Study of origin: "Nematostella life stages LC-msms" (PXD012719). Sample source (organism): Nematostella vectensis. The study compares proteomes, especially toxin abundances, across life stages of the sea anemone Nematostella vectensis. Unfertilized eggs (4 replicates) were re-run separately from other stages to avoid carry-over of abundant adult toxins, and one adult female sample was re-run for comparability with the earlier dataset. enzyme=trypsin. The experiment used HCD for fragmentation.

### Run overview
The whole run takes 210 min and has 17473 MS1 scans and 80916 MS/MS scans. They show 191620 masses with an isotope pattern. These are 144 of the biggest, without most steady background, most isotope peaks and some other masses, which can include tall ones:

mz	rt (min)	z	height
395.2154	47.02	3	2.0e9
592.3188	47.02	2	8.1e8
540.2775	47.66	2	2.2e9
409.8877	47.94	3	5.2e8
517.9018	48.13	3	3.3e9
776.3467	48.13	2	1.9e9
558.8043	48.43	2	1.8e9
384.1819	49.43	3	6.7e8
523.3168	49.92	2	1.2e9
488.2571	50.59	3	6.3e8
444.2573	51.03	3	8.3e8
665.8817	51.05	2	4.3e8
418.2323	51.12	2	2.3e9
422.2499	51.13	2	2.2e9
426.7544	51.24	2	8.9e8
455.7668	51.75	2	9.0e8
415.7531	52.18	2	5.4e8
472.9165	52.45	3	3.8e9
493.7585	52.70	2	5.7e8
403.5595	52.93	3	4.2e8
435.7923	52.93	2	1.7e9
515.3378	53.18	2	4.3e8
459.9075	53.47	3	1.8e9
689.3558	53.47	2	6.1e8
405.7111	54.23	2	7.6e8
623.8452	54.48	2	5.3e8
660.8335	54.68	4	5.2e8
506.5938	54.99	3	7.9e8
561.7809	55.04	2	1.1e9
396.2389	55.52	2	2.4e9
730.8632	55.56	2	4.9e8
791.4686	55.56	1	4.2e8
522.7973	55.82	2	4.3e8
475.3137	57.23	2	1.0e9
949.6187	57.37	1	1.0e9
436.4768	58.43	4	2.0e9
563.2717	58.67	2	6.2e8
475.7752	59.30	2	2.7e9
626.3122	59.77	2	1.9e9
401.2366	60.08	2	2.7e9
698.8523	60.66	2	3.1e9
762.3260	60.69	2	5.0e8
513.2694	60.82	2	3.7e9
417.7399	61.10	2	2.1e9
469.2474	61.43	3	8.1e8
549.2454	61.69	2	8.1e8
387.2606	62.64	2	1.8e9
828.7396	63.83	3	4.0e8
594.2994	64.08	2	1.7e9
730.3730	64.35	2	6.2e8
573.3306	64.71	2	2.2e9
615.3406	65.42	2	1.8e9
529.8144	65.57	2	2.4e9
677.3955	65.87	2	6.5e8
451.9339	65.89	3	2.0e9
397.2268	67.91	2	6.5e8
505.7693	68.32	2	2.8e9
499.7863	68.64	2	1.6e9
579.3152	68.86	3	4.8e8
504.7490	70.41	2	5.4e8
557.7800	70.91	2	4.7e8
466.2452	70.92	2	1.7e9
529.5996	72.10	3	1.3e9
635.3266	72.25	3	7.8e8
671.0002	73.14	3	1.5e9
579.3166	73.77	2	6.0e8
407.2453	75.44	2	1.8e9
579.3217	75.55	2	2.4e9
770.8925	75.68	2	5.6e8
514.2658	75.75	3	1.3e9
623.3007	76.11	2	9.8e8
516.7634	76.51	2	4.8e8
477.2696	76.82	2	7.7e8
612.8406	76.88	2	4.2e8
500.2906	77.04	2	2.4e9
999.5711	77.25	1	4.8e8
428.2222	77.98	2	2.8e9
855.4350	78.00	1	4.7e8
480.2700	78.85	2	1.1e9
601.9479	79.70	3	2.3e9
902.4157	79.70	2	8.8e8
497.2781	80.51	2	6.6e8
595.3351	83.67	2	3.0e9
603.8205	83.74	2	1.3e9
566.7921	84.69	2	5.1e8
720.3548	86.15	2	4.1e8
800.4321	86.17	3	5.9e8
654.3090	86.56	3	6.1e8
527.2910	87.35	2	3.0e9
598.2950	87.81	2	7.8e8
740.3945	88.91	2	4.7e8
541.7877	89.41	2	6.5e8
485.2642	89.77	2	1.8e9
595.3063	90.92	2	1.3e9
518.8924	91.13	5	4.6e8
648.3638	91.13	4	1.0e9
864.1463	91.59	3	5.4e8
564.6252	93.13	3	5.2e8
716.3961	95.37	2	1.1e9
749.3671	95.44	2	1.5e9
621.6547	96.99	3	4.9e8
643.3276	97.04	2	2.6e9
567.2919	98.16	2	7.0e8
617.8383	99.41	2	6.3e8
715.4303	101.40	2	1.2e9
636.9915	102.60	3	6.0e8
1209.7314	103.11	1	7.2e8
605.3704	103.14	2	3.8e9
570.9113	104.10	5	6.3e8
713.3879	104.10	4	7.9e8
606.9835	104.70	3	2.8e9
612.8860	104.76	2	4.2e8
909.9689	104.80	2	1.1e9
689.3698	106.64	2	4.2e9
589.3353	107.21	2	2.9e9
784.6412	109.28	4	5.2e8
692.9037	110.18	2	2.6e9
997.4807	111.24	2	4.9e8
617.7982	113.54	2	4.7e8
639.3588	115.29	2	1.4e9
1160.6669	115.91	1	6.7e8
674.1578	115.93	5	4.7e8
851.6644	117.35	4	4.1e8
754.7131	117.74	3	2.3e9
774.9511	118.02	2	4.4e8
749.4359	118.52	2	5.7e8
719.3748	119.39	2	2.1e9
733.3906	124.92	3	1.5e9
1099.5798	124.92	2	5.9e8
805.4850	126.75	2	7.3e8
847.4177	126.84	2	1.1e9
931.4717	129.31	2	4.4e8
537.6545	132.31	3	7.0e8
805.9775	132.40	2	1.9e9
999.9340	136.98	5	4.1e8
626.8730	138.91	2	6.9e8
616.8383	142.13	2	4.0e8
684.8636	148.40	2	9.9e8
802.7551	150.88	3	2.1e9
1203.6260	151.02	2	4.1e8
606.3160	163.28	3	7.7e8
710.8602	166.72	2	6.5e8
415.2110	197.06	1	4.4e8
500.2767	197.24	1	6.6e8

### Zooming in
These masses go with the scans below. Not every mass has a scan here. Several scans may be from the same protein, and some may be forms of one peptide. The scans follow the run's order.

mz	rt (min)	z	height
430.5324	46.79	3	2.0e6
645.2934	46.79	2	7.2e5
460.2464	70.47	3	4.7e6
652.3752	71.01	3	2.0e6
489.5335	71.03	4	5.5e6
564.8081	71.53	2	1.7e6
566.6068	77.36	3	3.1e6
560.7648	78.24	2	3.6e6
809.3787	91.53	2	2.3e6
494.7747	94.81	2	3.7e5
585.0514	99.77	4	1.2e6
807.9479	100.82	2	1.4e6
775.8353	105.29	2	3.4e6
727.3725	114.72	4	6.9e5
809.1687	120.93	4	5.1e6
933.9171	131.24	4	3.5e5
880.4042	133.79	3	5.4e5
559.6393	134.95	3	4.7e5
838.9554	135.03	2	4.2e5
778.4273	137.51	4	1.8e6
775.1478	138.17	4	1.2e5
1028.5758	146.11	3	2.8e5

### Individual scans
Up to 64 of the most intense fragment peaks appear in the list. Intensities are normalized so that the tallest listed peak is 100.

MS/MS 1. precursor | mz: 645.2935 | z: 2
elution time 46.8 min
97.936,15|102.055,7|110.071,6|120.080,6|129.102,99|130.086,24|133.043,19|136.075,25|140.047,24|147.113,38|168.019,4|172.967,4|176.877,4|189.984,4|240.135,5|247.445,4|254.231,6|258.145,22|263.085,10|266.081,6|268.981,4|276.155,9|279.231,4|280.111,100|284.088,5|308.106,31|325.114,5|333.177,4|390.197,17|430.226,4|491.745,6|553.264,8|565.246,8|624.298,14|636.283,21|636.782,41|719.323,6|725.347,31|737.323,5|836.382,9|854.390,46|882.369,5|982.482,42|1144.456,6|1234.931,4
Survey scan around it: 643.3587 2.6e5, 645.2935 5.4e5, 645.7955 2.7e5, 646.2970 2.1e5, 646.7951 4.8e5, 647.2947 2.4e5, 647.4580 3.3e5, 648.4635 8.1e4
Top candidate: C(cam)FKETAYNEK - very strong
From: Phospholipase A2-like central domain-containing protein (NEMVEDRAFT_v1g111416, A7SAU9)
Fragment ions: 280.11 (a2), 129.10 (y1-H2O), 854.39 (y7), 982.48 (y8), 636.78 (precursor-NH3 2+), 147.11 (y1), 725.35 (y6), 308.11 (b2), 136.08 (immonium Y), 130.09 (y1-NH3), 258.15 (y2-H2O), 636.28 (precursor-H2O 2+), 133.04 (a1), 390.20 (y3), 624.30 (y5), 836.38 (y7-H2O), 276.16 (y2), 565.25 (b4), 553.26 (y4), 102.06 (immonium E), 120.08 (immonium F), 719.32 (b6-H2O), 491.75 (y8 2+), 737.32 (b6), 430.23 (int. KETA)

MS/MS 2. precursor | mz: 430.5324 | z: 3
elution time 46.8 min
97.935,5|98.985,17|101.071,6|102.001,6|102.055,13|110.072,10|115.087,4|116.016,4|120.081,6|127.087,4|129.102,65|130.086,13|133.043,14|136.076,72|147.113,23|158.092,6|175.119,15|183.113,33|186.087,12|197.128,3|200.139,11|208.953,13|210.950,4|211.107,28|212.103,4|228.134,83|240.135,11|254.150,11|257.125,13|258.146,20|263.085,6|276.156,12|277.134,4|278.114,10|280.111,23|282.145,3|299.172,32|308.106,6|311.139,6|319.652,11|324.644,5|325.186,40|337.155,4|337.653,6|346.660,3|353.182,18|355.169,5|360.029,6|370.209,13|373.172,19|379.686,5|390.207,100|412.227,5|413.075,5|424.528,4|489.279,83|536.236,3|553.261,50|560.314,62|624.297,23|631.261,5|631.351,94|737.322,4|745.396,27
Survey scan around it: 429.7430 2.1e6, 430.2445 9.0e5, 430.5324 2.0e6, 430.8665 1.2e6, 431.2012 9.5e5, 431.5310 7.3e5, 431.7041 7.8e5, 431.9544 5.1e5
The same neutral mass as scan 1, in a different charge state and at about the same time. Shared peaks include that scan's b2, b6, y1, y2, y4 and y5.
Top candidate: C(cam)FKETAYNEK - very strong
From: Phospholipase A2-like central domain-containing protein (NEMVEDRAFT_v1g111416, A7SAU9)
Fragment ions: 136.08 (immonium Y), 129.10 (y1-H2O), 553.26 (y4), 624.30 (y5), 147.11 (y1), 280.11 (a2), 258.15 (y2-H2O), 373.17 (y3-NH3), 133.04 (a1), 102.06 (immonium E), 130.09 (y1-NH3), 276.16 (y2), 120.08 (immonium F), 308.11 (b2), 324.64 (b5-H2O 2+), 424.53 (precursor-H2O 3+), 277.13 (y4 2+), 737.32 (b6), 536.24 (y4-NH3)

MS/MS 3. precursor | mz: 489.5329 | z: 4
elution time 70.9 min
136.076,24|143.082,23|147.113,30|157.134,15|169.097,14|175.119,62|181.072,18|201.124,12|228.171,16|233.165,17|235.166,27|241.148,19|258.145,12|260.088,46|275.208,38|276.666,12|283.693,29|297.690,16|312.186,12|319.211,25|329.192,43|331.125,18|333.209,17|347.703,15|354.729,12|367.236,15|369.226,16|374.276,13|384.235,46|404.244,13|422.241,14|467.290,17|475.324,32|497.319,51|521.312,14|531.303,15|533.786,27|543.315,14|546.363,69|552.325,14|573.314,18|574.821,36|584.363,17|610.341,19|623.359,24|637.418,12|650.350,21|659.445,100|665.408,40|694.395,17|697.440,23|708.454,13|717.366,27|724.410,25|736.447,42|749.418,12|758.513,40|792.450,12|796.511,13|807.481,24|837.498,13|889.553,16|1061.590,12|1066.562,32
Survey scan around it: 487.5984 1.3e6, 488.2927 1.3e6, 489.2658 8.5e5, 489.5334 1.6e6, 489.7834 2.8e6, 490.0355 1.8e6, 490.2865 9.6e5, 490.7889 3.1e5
Top candidate: LNRLPAAASGDMVLATVKK - very strong
From: Large ribosomal subunit protein uL14 (NEMVEDRAFT_v1g94285, A7RUW3)
Fragment ions: 659.45 (y6), 546.36 (y5), 497.32 (b4), 384.24 (b3), 260.09 (int. SGD), 736.45 (b7), 665.41 (b6), 758.51 (y7), 275.21 (y2), 574.82 (y11 2+), 475.32 (y4), 1066.56 (b11), 147.11 (y1), 533.79 (b11 2+), 807.48 (b8), 143.08 (int. AA), 610.34 (y12 2+), 331.13 (int. ASGD), 333.21 (b6 2+), 297.69 (b5 2+), 889.55 (y8), 228.17 (int. VK), 531.30 (y10 2+), 169.10 (int. PA), 374.28 (y3), 708.45 (a7), 404.24 (b8 2+), 637.42 (a6), 201.12 (int. TV)

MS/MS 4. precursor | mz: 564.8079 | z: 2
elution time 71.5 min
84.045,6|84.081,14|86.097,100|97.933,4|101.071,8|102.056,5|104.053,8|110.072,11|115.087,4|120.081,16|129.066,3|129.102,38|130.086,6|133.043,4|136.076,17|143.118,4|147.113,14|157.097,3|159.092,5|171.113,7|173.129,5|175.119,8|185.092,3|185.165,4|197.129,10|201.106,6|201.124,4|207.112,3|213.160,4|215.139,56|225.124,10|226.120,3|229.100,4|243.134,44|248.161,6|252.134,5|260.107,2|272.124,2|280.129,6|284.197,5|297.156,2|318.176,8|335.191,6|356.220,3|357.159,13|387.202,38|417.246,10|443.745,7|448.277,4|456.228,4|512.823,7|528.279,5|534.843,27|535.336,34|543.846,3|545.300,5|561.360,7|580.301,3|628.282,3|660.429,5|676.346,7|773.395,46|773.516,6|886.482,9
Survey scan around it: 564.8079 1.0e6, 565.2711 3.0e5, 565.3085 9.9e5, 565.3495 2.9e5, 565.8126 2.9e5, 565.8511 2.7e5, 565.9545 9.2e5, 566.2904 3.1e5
Top candidate: EILPMQVGNK - very strong
From: Cation-transporting P-type ATPase N-terminal domain-containing protein (NEMVEDRAFT_v1g166011, A7S3I0)
Fragment ions: 86.10 (immonium L/I), 215.14 (a2), 773.40 (y7), 243.13 (b2), 387.20 (y7 2+), 129.10 (y1-H2O), 147.11 (y1), 84.08 (immonium K-NH3), 357.16 (int. PMQ), 225.12 (b2-H2O), 417.25 (y4), 886.48 (y8), 318.18 (y3), 104.05 (immonium M), 101.07 (immonium Q), 676.35 (y6), 443.75 (y8 2+), 130.09 (y1-NH3), 84.05 (immonium E-H2O), 201.11 (int. PM-CO), 545.30 (y5), 102.06 (a1), 528.28 (y5-NH3), 229.10 (int. PM), 456.23 (int. PMQV), 157.10 (int. VG), 356.22 (b3), 260.11 (int. MQ)

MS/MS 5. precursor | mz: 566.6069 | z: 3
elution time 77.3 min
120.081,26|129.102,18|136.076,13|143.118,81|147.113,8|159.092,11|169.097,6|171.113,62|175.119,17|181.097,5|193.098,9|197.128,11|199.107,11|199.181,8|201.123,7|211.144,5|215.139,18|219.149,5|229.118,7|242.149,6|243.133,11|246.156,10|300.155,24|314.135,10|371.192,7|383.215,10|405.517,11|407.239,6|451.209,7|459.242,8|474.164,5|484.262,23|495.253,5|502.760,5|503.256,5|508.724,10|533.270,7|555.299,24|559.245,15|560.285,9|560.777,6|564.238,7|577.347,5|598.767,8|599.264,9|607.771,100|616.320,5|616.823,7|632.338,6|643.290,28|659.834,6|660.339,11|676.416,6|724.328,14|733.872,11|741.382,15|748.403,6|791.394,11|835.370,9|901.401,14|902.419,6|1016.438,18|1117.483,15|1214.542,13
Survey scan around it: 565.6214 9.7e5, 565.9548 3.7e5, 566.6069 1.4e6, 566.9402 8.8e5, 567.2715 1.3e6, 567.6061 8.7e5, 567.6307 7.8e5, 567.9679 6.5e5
Top candidate: GLELAPTDC(cam)WATHAR - very strong
From: Tetratricopeptide repeat protein 38 (NEMVEDRAFT_v1g157950, A7RFK6)
Fragment ions: 607.77 (y10 2+), 143.12 (a2), 171.11 (b2), 643.29 (y11 2+), 555.30 (y5), 300.16 (b3), 484.26 (y4), 1016.44 (y8), 215.14 (int. LE-CO), 175.12 (y1), 1117.48 (y9), 741.38 (y6), 559.25 (y9 2+), 901.40 (y7), 1214.54 (b11), 199.11 (int. PT), 243.13 (int. LE), 159.09 (immonium W), 314.14 (int. PTD), 383.22 (y3), 246.16 (y2), 508.72 (y8 2+), 599.26 (y10-NH3 2+), 598.77 (y10-H2O 2+), 371.19 (y6 2+), 451.21 (y7 2+), 169.10 (int. AP), 181.10 (int. PT-H2O), 474.16 (int. PTDC(cam))

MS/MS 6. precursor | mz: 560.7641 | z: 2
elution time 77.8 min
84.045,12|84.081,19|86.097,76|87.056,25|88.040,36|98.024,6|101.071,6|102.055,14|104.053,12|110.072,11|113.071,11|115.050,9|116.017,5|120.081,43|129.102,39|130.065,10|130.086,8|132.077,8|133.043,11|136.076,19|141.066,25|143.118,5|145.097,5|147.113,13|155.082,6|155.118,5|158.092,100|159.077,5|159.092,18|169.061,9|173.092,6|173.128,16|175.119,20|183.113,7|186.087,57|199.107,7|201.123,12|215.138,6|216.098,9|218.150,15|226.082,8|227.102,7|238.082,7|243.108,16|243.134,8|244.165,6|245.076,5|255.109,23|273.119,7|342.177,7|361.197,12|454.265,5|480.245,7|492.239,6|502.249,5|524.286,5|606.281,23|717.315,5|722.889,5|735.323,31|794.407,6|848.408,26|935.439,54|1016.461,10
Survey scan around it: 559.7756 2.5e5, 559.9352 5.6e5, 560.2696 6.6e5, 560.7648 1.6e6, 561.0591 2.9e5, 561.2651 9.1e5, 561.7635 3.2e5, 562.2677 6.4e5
Top candidate: NASLENMWR - very strong
From: Uncharacterized protein (NEMVEDRAFT_v1g245229, A7SH21)
Fragment ions: 158.09 (a2), 86.10 (immonium L/I), 186.09 (b2), 935.44 (y7), 735.32 (y5), 848.41 (y6), 87.06 (a1), 141.07 (int. AS-H2O), 255.11 (b3-H2O), 606.28 (y4), 175.12 (y1), 159.09 (immonium W), 173.13 (int. SL-CO), 102.06 (immonium E), 84.05 (immonium E-H2O), 361.20 (y2), 104.05 (immonium M), 201.12 (int. SL), 169.06 (b2-NH3), 243.13 (int. LE), 183.11 (int. SL-H2O), 273.12 (b3), 215.14 (int. LE-CO), 492.24 (y3), 717.32 (y5-H2O), 159.08 (int. AS)

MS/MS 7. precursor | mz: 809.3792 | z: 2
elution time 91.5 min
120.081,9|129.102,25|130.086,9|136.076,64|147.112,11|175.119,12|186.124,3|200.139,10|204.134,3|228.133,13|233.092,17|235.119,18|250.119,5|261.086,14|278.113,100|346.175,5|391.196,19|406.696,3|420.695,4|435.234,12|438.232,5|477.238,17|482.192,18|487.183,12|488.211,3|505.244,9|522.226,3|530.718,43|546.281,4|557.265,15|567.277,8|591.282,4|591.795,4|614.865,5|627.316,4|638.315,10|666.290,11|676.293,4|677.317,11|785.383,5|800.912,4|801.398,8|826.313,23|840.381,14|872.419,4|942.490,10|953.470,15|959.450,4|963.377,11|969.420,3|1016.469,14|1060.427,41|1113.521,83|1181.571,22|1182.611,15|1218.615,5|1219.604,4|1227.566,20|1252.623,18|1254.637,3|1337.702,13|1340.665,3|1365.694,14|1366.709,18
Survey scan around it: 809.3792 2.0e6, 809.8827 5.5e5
Top candidate: YNINPGSSFAESFGK - very strong
From: Glucuronosyltransferase (NEMVEDRAFT_v1g111143, A7SAP9)
Fragment ions: 278.11 (b2), 1113.52 (y11), 136.08 (immonium Y), 129.10 (y1-H2O), 1227.57 (y12), 391.20 (b3), 557.27 (y11 2+), 1016.47 (y10), 261.09 (b2-NH3), 228.13 (int. NI), 147.11 (y1), 200.14 (int. NI-CO), 638.32 (y6), 120.08 (immonium F), 505.24 (b4), 130.09 (y1-NH3), 567.28 (y5), 438.23 (y4), 785.38 (y7), 250.12 (a2), 959.45 (y9), 872.42 (y8), 1340.67 (y13), 186.12 (y2-H2O), 204.13 (y2), 488.21 (b4-NH3)

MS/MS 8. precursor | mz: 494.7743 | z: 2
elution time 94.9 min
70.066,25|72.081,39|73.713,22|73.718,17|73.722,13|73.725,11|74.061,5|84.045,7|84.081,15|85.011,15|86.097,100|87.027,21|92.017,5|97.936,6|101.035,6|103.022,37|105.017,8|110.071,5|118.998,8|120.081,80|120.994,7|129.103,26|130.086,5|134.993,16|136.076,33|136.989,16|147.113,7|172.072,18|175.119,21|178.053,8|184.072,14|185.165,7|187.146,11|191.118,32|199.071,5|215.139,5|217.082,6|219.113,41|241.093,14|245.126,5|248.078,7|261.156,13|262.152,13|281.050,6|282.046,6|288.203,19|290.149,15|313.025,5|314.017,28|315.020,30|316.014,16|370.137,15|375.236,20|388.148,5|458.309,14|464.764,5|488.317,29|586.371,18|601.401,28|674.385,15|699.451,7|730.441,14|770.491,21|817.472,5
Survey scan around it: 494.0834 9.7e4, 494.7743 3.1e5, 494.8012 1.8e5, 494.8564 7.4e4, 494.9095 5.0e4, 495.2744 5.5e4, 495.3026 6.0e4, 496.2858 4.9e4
Top candidate: (carb)-GASEILLSR - strong
From: Cation-transporting P-type ATPase N-terminal domain-containing protein (NEMVEDRAFT_v1g166011, A7S3I0)
Fragment ions: 86.10 (immonium L/I), 488.32 (y4), 601.40 (y5), 175.12 (y1), 375.24 (y3), 172.07 (b2), 370.14 (b4-H2O), 730.44 (y6), 241.09 (b3-H2O), 262.15 (y2), 84.05 (immonium E-H2O), 101.04 (b1), 388.15 (b4), 245.13 (y2-NH3), 817.47 (y7)

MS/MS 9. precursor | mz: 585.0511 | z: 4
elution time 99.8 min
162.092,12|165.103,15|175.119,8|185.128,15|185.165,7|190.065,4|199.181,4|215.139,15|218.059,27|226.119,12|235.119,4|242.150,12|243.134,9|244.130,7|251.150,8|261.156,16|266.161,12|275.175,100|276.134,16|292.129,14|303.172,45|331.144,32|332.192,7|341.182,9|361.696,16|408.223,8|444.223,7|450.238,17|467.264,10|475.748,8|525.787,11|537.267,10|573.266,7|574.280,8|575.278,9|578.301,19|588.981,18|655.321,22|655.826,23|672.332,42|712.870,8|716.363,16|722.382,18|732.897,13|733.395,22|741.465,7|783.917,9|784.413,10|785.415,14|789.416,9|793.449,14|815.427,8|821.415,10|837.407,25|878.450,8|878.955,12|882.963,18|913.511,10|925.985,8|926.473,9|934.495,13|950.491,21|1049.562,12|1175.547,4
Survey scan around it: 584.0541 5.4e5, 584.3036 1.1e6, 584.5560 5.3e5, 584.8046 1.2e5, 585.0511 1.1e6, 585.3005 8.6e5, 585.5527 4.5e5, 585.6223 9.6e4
Top candidate: C(cam)GILEPDKDFLVLDGKEFNK - very strong
From: Cation-transporting P-type ATPase N-terminal domain-containing protein (NEMVEDRAFT_v1g166011, A7S3I0)
Fragment ions: 331.14 (b3), 218.06 (b2), 837.41 (y7), 950.49 (y8), 722.38 (y6), 588.98 (y15 3+), 882.96 (y15 2+), 261.16 (y2), 361.70 (y6 2+), 716.36 (int. PDKDFL), 1049.56 (y9), 537.27 (y4), 341.18 (int. PDK), 408.22 (y3), 475.75 (y8 2+), 712.87 (y12 2+), 244.13 (y2-NH3), 573.27 (b5), 444.22 (b4), 1175.55 (b10), 190.07 (a2)

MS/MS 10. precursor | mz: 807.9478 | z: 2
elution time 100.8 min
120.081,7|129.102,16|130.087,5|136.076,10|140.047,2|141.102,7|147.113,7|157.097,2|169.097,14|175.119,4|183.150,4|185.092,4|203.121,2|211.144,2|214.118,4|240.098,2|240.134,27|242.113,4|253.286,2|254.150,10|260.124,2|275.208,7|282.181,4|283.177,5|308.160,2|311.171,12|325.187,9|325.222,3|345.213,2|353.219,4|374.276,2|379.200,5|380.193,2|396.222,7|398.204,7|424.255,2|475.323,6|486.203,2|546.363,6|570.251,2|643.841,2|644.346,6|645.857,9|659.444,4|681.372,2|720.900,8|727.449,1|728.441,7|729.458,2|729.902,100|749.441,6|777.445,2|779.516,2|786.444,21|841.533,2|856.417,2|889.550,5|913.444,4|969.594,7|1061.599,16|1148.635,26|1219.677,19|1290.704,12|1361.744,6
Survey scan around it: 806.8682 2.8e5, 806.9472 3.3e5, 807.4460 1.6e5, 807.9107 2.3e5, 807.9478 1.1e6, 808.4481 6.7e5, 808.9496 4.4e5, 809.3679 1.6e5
Against scan 3, this peptide measures about 340.22 Da lighter. Recurring here: scan 3's y1, y2, y3, y4, y5, y6 and y8. Moved by the same mass: that scan's b4 to 157.10 (b1 here), b6 to 325.19 (b3 here), b7 to 396.22 (b4 here).
Top candidate: (carb)-LPAAASGDMVLATVKK - strong
From: Large ribosomal subunit protein uL14 (NEMVEDRAFT_v1g94285, A7RUW3)
Fragment ions: 729.90 (y15 2+), 240.13 (int. PAA), 1148.64 (y11), 1219.68 (y12), 129.10 (a1), 1061.60 (y10), 169.10 (int. PA), 311.17 (int. PAAA), 1290.70 (y13), 254.15 (b2), 645.86 (y13 2+), 325.19 (b3), 720.90 (y15-H2O 2+), 275.21 (y2), 147.11 (y1), 141.10 (int. PA-CO), 396.22 (b4), 398.20 (int. PAAAS), 1361.74 (y14), 546.36 (y5), 475.32 (y4), 130.09 (y1-NH3), 889.55 (y8), 214.12 (int. AAA), 659.44 (y6), 374.28 (y3), 157.10 (b1), 681.37 (y14 2+)

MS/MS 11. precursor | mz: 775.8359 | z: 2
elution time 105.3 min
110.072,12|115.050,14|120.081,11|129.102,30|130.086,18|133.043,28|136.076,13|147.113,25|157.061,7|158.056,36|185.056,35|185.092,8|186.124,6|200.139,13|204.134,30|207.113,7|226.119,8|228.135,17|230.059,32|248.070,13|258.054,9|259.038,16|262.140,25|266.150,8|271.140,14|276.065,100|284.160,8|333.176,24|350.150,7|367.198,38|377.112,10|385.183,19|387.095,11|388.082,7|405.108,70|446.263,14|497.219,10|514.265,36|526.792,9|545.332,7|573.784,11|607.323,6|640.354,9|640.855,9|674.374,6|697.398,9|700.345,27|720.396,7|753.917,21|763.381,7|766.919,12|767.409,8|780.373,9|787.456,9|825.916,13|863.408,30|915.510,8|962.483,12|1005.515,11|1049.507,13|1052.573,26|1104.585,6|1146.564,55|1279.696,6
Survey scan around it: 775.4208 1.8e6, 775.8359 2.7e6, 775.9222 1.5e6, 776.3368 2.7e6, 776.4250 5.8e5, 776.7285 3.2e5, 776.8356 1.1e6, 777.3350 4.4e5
Top candidate: C(cam)DEPSVYWFYGK - very strong
From: Phospholipase A2-like central domain-containing protein (NEMVEDRAFT_v1g111416, A7SAU9)
Fragment ions: 276.07 (b2), 405.11 (b3), 1146.56 (y9), 367.20 (y3), 514.27 (y4), 204.13 (y2), 129.10 (y1-H2O), 863.41 (y6), 133.04 (a1), 700.35 (y5), 147.11 (y1), 130.09 (y1-NH3), 248.07 (a2), 1049.51 (y8), 136.08 (immonium Y), 962.48 (y7), 573.78 (y9 2+), 120.08 (immonium F), 387.10 (b3-H2O), 497.22 (int. YWF), 377.11 (a3), 258.05 (b2-H2O), 780.37 (int. PSVYWF), 284.16 (int. PSV), 185.09 (int. PS), 266.15 (int. PSV-H2O), 350.15 (int. YW), 186.12 (y2-H2O)

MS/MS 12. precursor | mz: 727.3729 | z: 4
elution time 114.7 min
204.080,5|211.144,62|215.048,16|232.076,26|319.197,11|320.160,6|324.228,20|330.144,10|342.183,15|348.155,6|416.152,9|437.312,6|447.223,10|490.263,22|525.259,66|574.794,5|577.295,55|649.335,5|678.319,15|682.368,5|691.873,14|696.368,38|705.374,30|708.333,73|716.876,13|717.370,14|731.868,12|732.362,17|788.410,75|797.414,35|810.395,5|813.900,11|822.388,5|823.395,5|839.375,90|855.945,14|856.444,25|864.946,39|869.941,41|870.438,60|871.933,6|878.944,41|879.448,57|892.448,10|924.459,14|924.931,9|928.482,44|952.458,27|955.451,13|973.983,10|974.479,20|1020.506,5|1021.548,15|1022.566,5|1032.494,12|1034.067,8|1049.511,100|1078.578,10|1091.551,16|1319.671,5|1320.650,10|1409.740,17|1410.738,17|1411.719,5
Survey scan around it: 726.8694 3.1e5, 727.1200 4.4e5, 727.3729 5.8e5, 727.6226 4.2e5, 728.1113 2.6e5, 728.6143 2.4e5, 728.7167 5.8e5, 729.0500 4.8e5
Top candidate: IPLIYHFHGPSFPSYVPLMMSGNTAK isolated at M+2 - very strong
From: Glucuronosyltransferase (NEMVEDRAFT_v1g111143, A7SAP9)
Fragment ions: 1049.51 (y10), 839.38 (y8), 788.41 (b14-H2O 2+), 708.33 (y7), 525.26 (y10 2+), 211.14 (b2), 870.44 (b15-H2O 2+ iso1), 879.45 (b15 2+ iso1), 577.30 (y6), 928.48 (b16 2+), 869.94 (b15-H2O 2+), 878.94 (b15 2+), 696.37 (b12-H2O 2+), 797.41 (b14 2+), 705.37 (b12 2+), 952.46 (y9), 490.26 (y5), 324.23 (b3), 1410.74 (b12 iso1), 1409.74 (b12), 342.18 (int. PLM), 1032.49 (y10-NH3), 319.20 (y3), 1078.58 (b9), 330.14 (int. PSY-H2O), 447.22 (int. PSYV), 348.16 (int. PSY), 437.31 (b4), 574.79 (y11 2+), 823.40 (y22 3+)

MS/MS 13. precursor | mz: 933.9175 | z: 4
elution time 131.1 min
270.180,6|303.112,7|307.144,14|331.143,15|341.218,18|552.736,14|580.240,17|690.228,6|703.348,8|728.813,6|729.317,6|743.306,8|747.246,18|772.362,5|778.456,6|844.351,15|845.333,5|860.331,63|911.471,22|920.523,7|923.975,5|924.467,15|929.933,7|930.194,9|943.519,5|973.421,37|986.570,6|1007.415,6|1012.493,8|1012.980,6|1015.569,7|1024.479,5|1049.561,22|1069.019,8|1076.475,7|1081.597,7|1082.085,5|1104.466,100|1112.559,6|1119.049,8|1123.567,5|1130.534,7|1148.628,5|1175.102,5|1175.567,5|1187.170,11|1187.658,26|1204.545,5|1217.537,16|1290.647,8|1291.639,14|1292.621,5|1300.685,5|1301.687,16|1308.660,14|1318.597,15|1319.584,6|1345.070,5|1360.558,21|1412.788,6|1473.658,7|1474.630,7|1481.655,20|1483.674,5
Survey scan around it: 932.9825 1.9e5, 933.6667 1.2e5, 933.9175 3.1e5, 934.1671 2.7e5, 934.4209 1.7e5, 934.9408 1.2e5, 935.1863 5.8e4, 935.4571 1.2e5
Top candidate: HDNC(cam)YGIIQDSGIC(cam)GLSFNVYTLPYTYSADC(cam)K isolated at M+1 - strong
From: Phospholipase A2-like central domain-containing protein (NEMVEDRAFT_v1g111416, A7SAU9)
Fragment ions: 1104.47 (y9), 860.33 (b7), 973.42 (b8), 1360.56 (b12), 1481.66 (y12), 747.25 (b6), 580.24 (y5), 1217.54 (y10), 844.35 (y7), 331.14 (int. GIC(cam)), 1318.60 (y11), 307.14 (y2), 552.74 (y9 2+), 743.31 (y6), 1076.48 (b19 2+), 1473.66 (b13), 1012.98 (y17-NH3 2+), 690.23 (b5), 729.32 (b13-NH3 2+ iso1), 1007.42 (y8), 728.81 (b13-NH3 2+)

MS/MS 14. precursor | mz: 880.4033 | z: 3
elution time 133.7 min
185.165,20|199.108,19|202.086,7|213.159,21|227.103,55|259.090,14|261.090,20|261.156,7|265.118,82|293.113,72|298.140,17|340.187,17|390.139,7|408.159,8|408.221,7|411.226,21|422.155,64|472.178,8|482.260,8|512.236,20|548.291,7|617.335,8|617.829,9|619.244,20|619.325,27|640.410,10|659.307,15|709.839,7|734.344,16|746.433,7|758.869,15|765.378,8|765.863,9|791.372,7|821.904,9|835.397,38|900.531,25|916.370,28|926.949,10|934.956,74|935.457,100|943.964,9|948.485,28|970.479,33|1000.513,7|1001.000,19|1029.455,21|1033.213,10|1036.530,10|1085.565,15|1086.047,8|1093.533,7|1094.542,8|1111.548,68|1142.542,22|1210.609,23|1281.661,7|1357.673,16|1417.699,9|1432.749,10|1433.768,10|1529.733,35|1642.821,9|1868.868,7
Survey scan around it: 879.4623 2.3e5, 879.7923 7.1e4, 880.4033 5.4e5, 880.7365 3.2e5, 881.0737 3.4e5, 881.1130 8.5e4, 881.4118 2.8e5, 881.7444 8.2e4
Top candidate: YEEMFAPEIGDFVYITDHAYTK - very strong
From: Cyclin B (NEMVEDRAFT_v1g126046, A7SPG5)
Fragment ions: 935.46 (y16 2+ iso1), 265.12 (a2), 934.96 (y16 2+), 293.11 (b2), 1111.55 (y9), 422.16 (b3), 227.10 (int. PE), 835.40 (y7), 1529.73 (y13), 970.48 (y17 2+), 948.49 (y8), 619.33 (y5), 1210.61 (y10), 411.23 (y3), 261.09 (int. EM), 512.24 (int. PEIGD), 199.11 (int. PE-CO), 298.14 (int. APE), 340.19 (int. PEI), 1357.67 (y11), 734.34 (y6), 659.31 (int. PEIGDF), 1642.82 (y14), 821.90 (y14 2+), 765.38 (y13 2+), 1094.54 (y9-H2O iso1), 482.26 (y4), 408.16 (int. EMF), 1093.53 (y9-H2O)

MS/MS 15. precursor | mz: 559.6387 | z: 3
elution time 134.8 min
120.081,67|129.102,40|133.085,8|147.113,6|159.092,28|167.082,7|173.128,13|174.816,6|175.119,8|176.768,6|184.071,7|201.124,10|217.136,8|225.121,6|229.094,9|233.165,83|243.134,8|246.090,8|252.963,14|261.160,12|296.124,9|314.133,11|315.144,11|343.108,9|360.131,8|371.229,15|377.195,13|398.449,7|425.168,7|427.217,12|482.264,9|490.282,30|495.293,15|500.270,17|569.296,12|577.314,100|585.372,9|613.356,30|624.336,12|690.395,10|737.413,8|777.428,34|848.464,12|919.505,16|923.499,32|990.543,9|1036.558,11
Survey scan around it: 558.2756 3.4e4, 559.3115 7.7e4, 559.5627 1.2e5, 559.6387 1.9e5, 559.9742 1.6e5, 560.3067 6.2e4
Top candidate: FLPSEIAAASLSLAMR - very strong
From: Cyclin B (NEMVEDRAFT_v1g126046, A7SPG5)
Fragment ions: 577.31 (y5), 233.17 (a2), 120.08 (immonium F), 777.43 (y7), 490.28 (y4), 919.51 (y9), 377.20 (y3), 173.13 (int. SL-CO), 848.46 (y8), 569.30 (int. PSEIAA), 427.22 (int. LPSE), 261.16 (b2), 314.13 (int. PSE), 690.40 (y6), 201.12 (int. SL), 990.54 (y10), 296.12 (int. PSE-H2O), 175.12 (y1), 243.13 (int. EI)

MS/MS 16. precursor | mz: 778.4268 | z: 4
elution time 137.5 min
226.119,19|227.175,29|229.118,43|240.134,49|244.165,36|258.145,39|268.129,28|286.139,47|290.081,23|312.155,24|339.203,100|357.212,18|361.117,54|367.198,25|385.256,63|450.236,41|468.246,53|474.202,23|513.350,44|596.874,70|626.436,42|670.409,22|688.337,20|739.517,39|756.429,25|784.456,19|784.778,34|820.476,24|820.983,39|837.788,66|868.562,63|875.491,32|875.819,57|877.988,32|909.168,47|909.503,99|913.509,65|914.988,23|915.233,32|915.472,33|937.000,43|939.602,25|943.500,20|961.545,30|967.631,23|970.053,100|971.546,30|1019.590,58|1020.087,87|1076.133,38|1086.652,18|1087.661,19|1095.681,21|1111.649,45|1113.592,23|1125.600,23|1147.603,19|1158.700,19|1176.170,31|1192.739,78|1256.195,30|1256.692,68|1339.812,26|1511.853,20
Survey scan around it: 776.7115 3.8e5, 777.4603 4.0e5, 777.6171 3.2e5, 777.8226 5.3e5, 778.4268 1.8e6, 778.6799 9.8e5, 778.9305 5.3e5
Top candidate: EVGVTLC(cam)EALVLADKGDFPGAVELLKPIR isolated at M+1 - very strong
From: Tetratricopeptide repeat protein 38 (NEMVEDRAFT_v1g157950, A7RFK6)
Fragment ions: 970.05 (y18 2+), 1020.09 (y19 2+ iso1), 1192.74 (y11), 596.87 (y11 2+), 1256.69 (y23 2+ iso1), 837.79 (y23 3+), 913.51 (y17 2+), 385.26 (y3), 868.56 (y7), 1019.59 (y19 2+), 875.82 (y24 3+ iso1), 361.12 (int. C(cam)EA), 468.25 (b5-H2O), 286.14 (b3), 1111.65 (y21 2+), 513.35 (y4), 229.12 (b2), 626.44 (y5), 739.52 (y6), 258.15 (a3), 820.98 (y15 2+ iso1), 1076.13 (y20 2+), 875.49 (y24 3+), 877.99 (y16 2+), 1176.17 (y22 2+), 961.55 (y18-NH3 2+), 1256.20 (y23 2+), 227.18 (int. LL), 268.13 (b3-H2O), 1339.81 (y12), 367.20 (b4-H2O), 756.43 (y14 2+), 820.48 (y15 2+), 967.63 (y8), 474.20 (int. LC(cam)EA), 290.08 (int. C(cam)E), 670.41 (y12 2+), 1095.68 (y10), 1511.85 (y14), 784.46 (y22 3+), 226.12 (int. PGA), 357.21 (int. VGVT)

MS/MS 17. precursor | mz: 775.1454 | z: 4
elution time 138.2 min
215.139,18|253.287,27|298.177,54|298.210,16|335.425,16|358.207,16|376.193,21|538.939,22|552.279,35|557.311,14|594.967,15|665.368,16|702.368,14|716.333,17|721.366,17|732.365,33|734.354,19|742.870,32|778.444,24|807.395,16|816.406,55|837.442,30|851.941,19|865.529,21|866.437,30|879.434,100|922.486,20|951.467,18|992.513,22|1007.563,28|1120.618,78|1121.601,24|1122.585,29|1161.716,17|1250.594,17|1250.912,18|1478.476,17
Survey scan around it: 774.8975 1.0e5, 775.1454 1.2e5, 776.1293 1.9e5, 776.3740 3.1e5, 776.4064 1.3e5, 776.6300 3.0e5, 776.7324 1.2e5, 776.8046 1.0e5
Top candidate: C(cam)KPTQHSAVIFNTFVLMQLFNEINSR isolated at M+3 - moderate or C(cam)KPTQHSAVIFNTFVLMQ(deam)LFNEINSR isolated at M+2 - very weak
The extra dalton could be deamidation or an isotope peak.
From: Cation-transporting P-type ATPase N-terminal domain-containing protein (NEMVEDRAFT_v1g166011, A7S3I0)
Fragment ions, assuming the first: 879.43 (y7), 816.41 (b14 2+), 552.28 (y9-NH3 2+), 732.37 (y6), 742.87 (b13 2+), 1122.59 (b10), 992.51 (y8), 376.19 (y3), 922.49 (b16 2+), 734.35 (b6-H2O), 807.40 (b14-H2O 2+), 702.37 (y24 4+)

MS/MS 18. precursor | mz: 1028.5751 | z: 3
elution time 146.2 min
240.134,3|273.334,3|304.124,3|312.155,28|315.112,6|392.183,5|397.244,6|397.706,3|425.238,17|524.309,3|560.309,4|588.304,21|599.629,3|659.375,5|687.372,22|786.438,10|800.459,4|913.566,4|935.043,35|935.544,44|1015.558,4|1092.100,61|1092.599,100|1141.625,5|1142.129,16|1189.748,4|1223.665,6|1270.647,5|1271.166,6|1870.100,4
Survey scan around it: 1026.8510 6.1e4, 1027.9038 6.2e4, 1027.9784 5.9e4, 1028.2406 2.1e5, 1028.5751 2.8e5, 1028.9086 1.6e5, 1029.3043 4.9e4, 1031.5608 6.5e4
Top candidate: VIPVDIYVPGC(cam)PPTAEALLYGVLQLQKK isolated at M+2 - weak or VIPVDIYVPGC(cam)PPTAEALLYGVLQ(deam)LQKK isolated at M+1 - very weak or VIPVDIYVPGC(cam)PPTAEALLYGVLQLQ(deam)KK isolated at M+1 - very weak
The extra dalton could be deamidation or an isotope peak.
From: NADH:ubiquinone oxidoreductase-like 20kDa subunit domain-containing protein (NEMVEDRAFT_v1g220626, A7T0V9), if the peptide is right
Fragment ions, assuming the first: 1092.60 (y20 2+ iso1), 1092.10 (y20 2+), 935.54 (y17 2+ iso1), 935.04 (y17 2+), 312.16 (int. PVD), 687.37 (int. PVDIYV), 588.30 (int. PVDIY), 425.24 (int. IPVD), 1142.13 (y21 2+ iso1), 315.11 (int. PGC(cam)), 392.18 (int. DIY), 1141.63 (y21 2+), 800.46 (b7), 913.57 (y8), 1189.75 (y10), 524.31 (b5)

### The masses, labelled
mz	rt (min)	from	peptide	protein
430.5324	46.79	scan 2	C(cam)FKETAYNEK	Phospholipase A2-like central domain-containing protein (A7SAU9)
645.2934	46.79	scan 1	C(cam)FKETAYNEK	Phospholipase A2-like central domain-containing protein (A7SAU9)
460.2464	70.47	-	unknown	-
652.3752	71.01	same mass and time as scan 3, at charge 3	LNRLPAAASGDMVLATVKK	Large ribosomal subunit protein uL14 (A7RUW3)
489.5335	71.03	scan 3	LNRLPAAASGDMVLATVKK	Large ribosomal subunit protein uL14 (A7RUW3)
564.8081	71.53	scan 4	EILPMQVGNK	Cation-transporting P-type ATPase N-terminal domain-containing protein (A7S3I0)
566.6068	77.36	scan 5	GLELAPTDC(cam)WATHAR	Tetratricopeptide repeat protein 38 (A7RFK6)
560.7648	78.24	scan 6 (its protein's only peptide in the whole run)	NASLENMWR	Uncharacterized protein (A7SH21) (rests on one peptide)
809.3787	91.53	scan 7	YNINPGSSFAESFGK	Glucuronosyltransferase (A7SAP9)
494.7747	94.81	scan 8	(carb)-GASEILLSR	Cation-transporting P-type ATPase N-terminal domain-containing protein (A7S3I0)
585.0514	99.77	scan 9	C(cam)GILEPDKDFLVLDGKEFNK	Cation-transporting P-type ATPase N-terminal domain-containing protein (A7S3I0)
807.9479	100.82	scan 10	(carb)-LPAAASGDMVLATVKK	Large ribosomal subunit protein uL14 (A7RUW3)
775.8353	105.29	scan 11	C(cam)DEPSVYWFYGK	Phospholipase A2-like central domain-containing protein (A7SAU9)
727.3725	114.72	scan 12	IPLIYHFHGPSFPSYVPLMMSGNTAK isolated at M+2	Glucuronosyltransferase (A7SAP9)
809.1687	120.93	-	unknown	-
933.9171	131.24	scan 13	HDNC(cam)YGIIQDSGIC(cam)GLSFNVYTLPYTYSADC(cam)K isolated at M+1	Phospholipase A2-like central domain-containing protein (A7SAU9)
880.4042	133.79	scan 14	YEEMFAPEIGDFVYITDHAYTK	Cyclin B (A7SPG5)
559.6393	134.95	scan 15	FLPSEIAAASLSLAMR	Cyclin B (A7SPG5)
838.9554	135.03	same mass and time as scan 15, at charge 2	FLPSEIAAASLSLAMR	Cyclin B (A7SPG5)
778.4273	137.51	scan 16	EVGVTLC(cam)EALVLADKGDFPGAVELLKPIR isolated at M+1	Tetratricopeptide repeat protein 38 (A7RFK6)
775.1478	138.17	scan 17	C(cam)KPTQHSAVIFNTFVLMQLFNEINSR isolated at M+3 (uncertain)	Cation-transporting P-type ATPase N-terminal domain-containing protein (A7S3I0)
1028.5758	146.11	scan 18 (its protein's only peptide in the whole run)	VIPVDIYVPGC(cam)PPTAEALLYGVLQLQKK isolated at M+2 (only a guess)	NADH:ubiquinone oxidoreductase-like 20kDa subunit domain-containing protein (A7T0V9), if the peptide is right (rests on one peptide)

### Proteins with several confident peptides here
- Scans 1, 2, 11 and 13: 3 peptides of Phospholipase A2-like central domain-containing protein (NEMVEDRAFT_v1g111416, A7SAU9). These scans cover residues 48-79, 81-92 and 107-116 of its 128 residues.
- Scans 3 and 10: 2 peptides of Large ribosomal subunit protein uL14 (NEMVEDRAFT_v1g94285, A7RUW3). These scans cover residues 45-63 of its 136 residues.
- Scans 4, 8, 9 and 17: 4 peptides of Cation-transporting P-type ATPase N-terminal domain-containing protein (NEMVEDRAFT_v1g166011, A7S3I0). These scans cover residues 504-513, 571-579, 696-715 and 940-965 of its 1124 residues.
- Scans 5 and 16: 2 peptides of Tetratricopeptide repeat protein 38 (NEMVEDRAFT_v1g157950, A7RFK6). These scans cover residues 202-216 and 369-397 of its 463 residues.
- Scans 7 and 12: 2 peptides of Glucuronosyltransferase (NEMVEDRAFT_v1g111143, A7SAP9). These scans cover residues 34-59 and 94-108 of its 385 residues.
- Scans 14 and 15: 2 peptides of Cyclin B (NEMVEDRAFT_v1g126046, A7SPG5). These scans cover residues 124-145 and 205-220 of its 297 residues.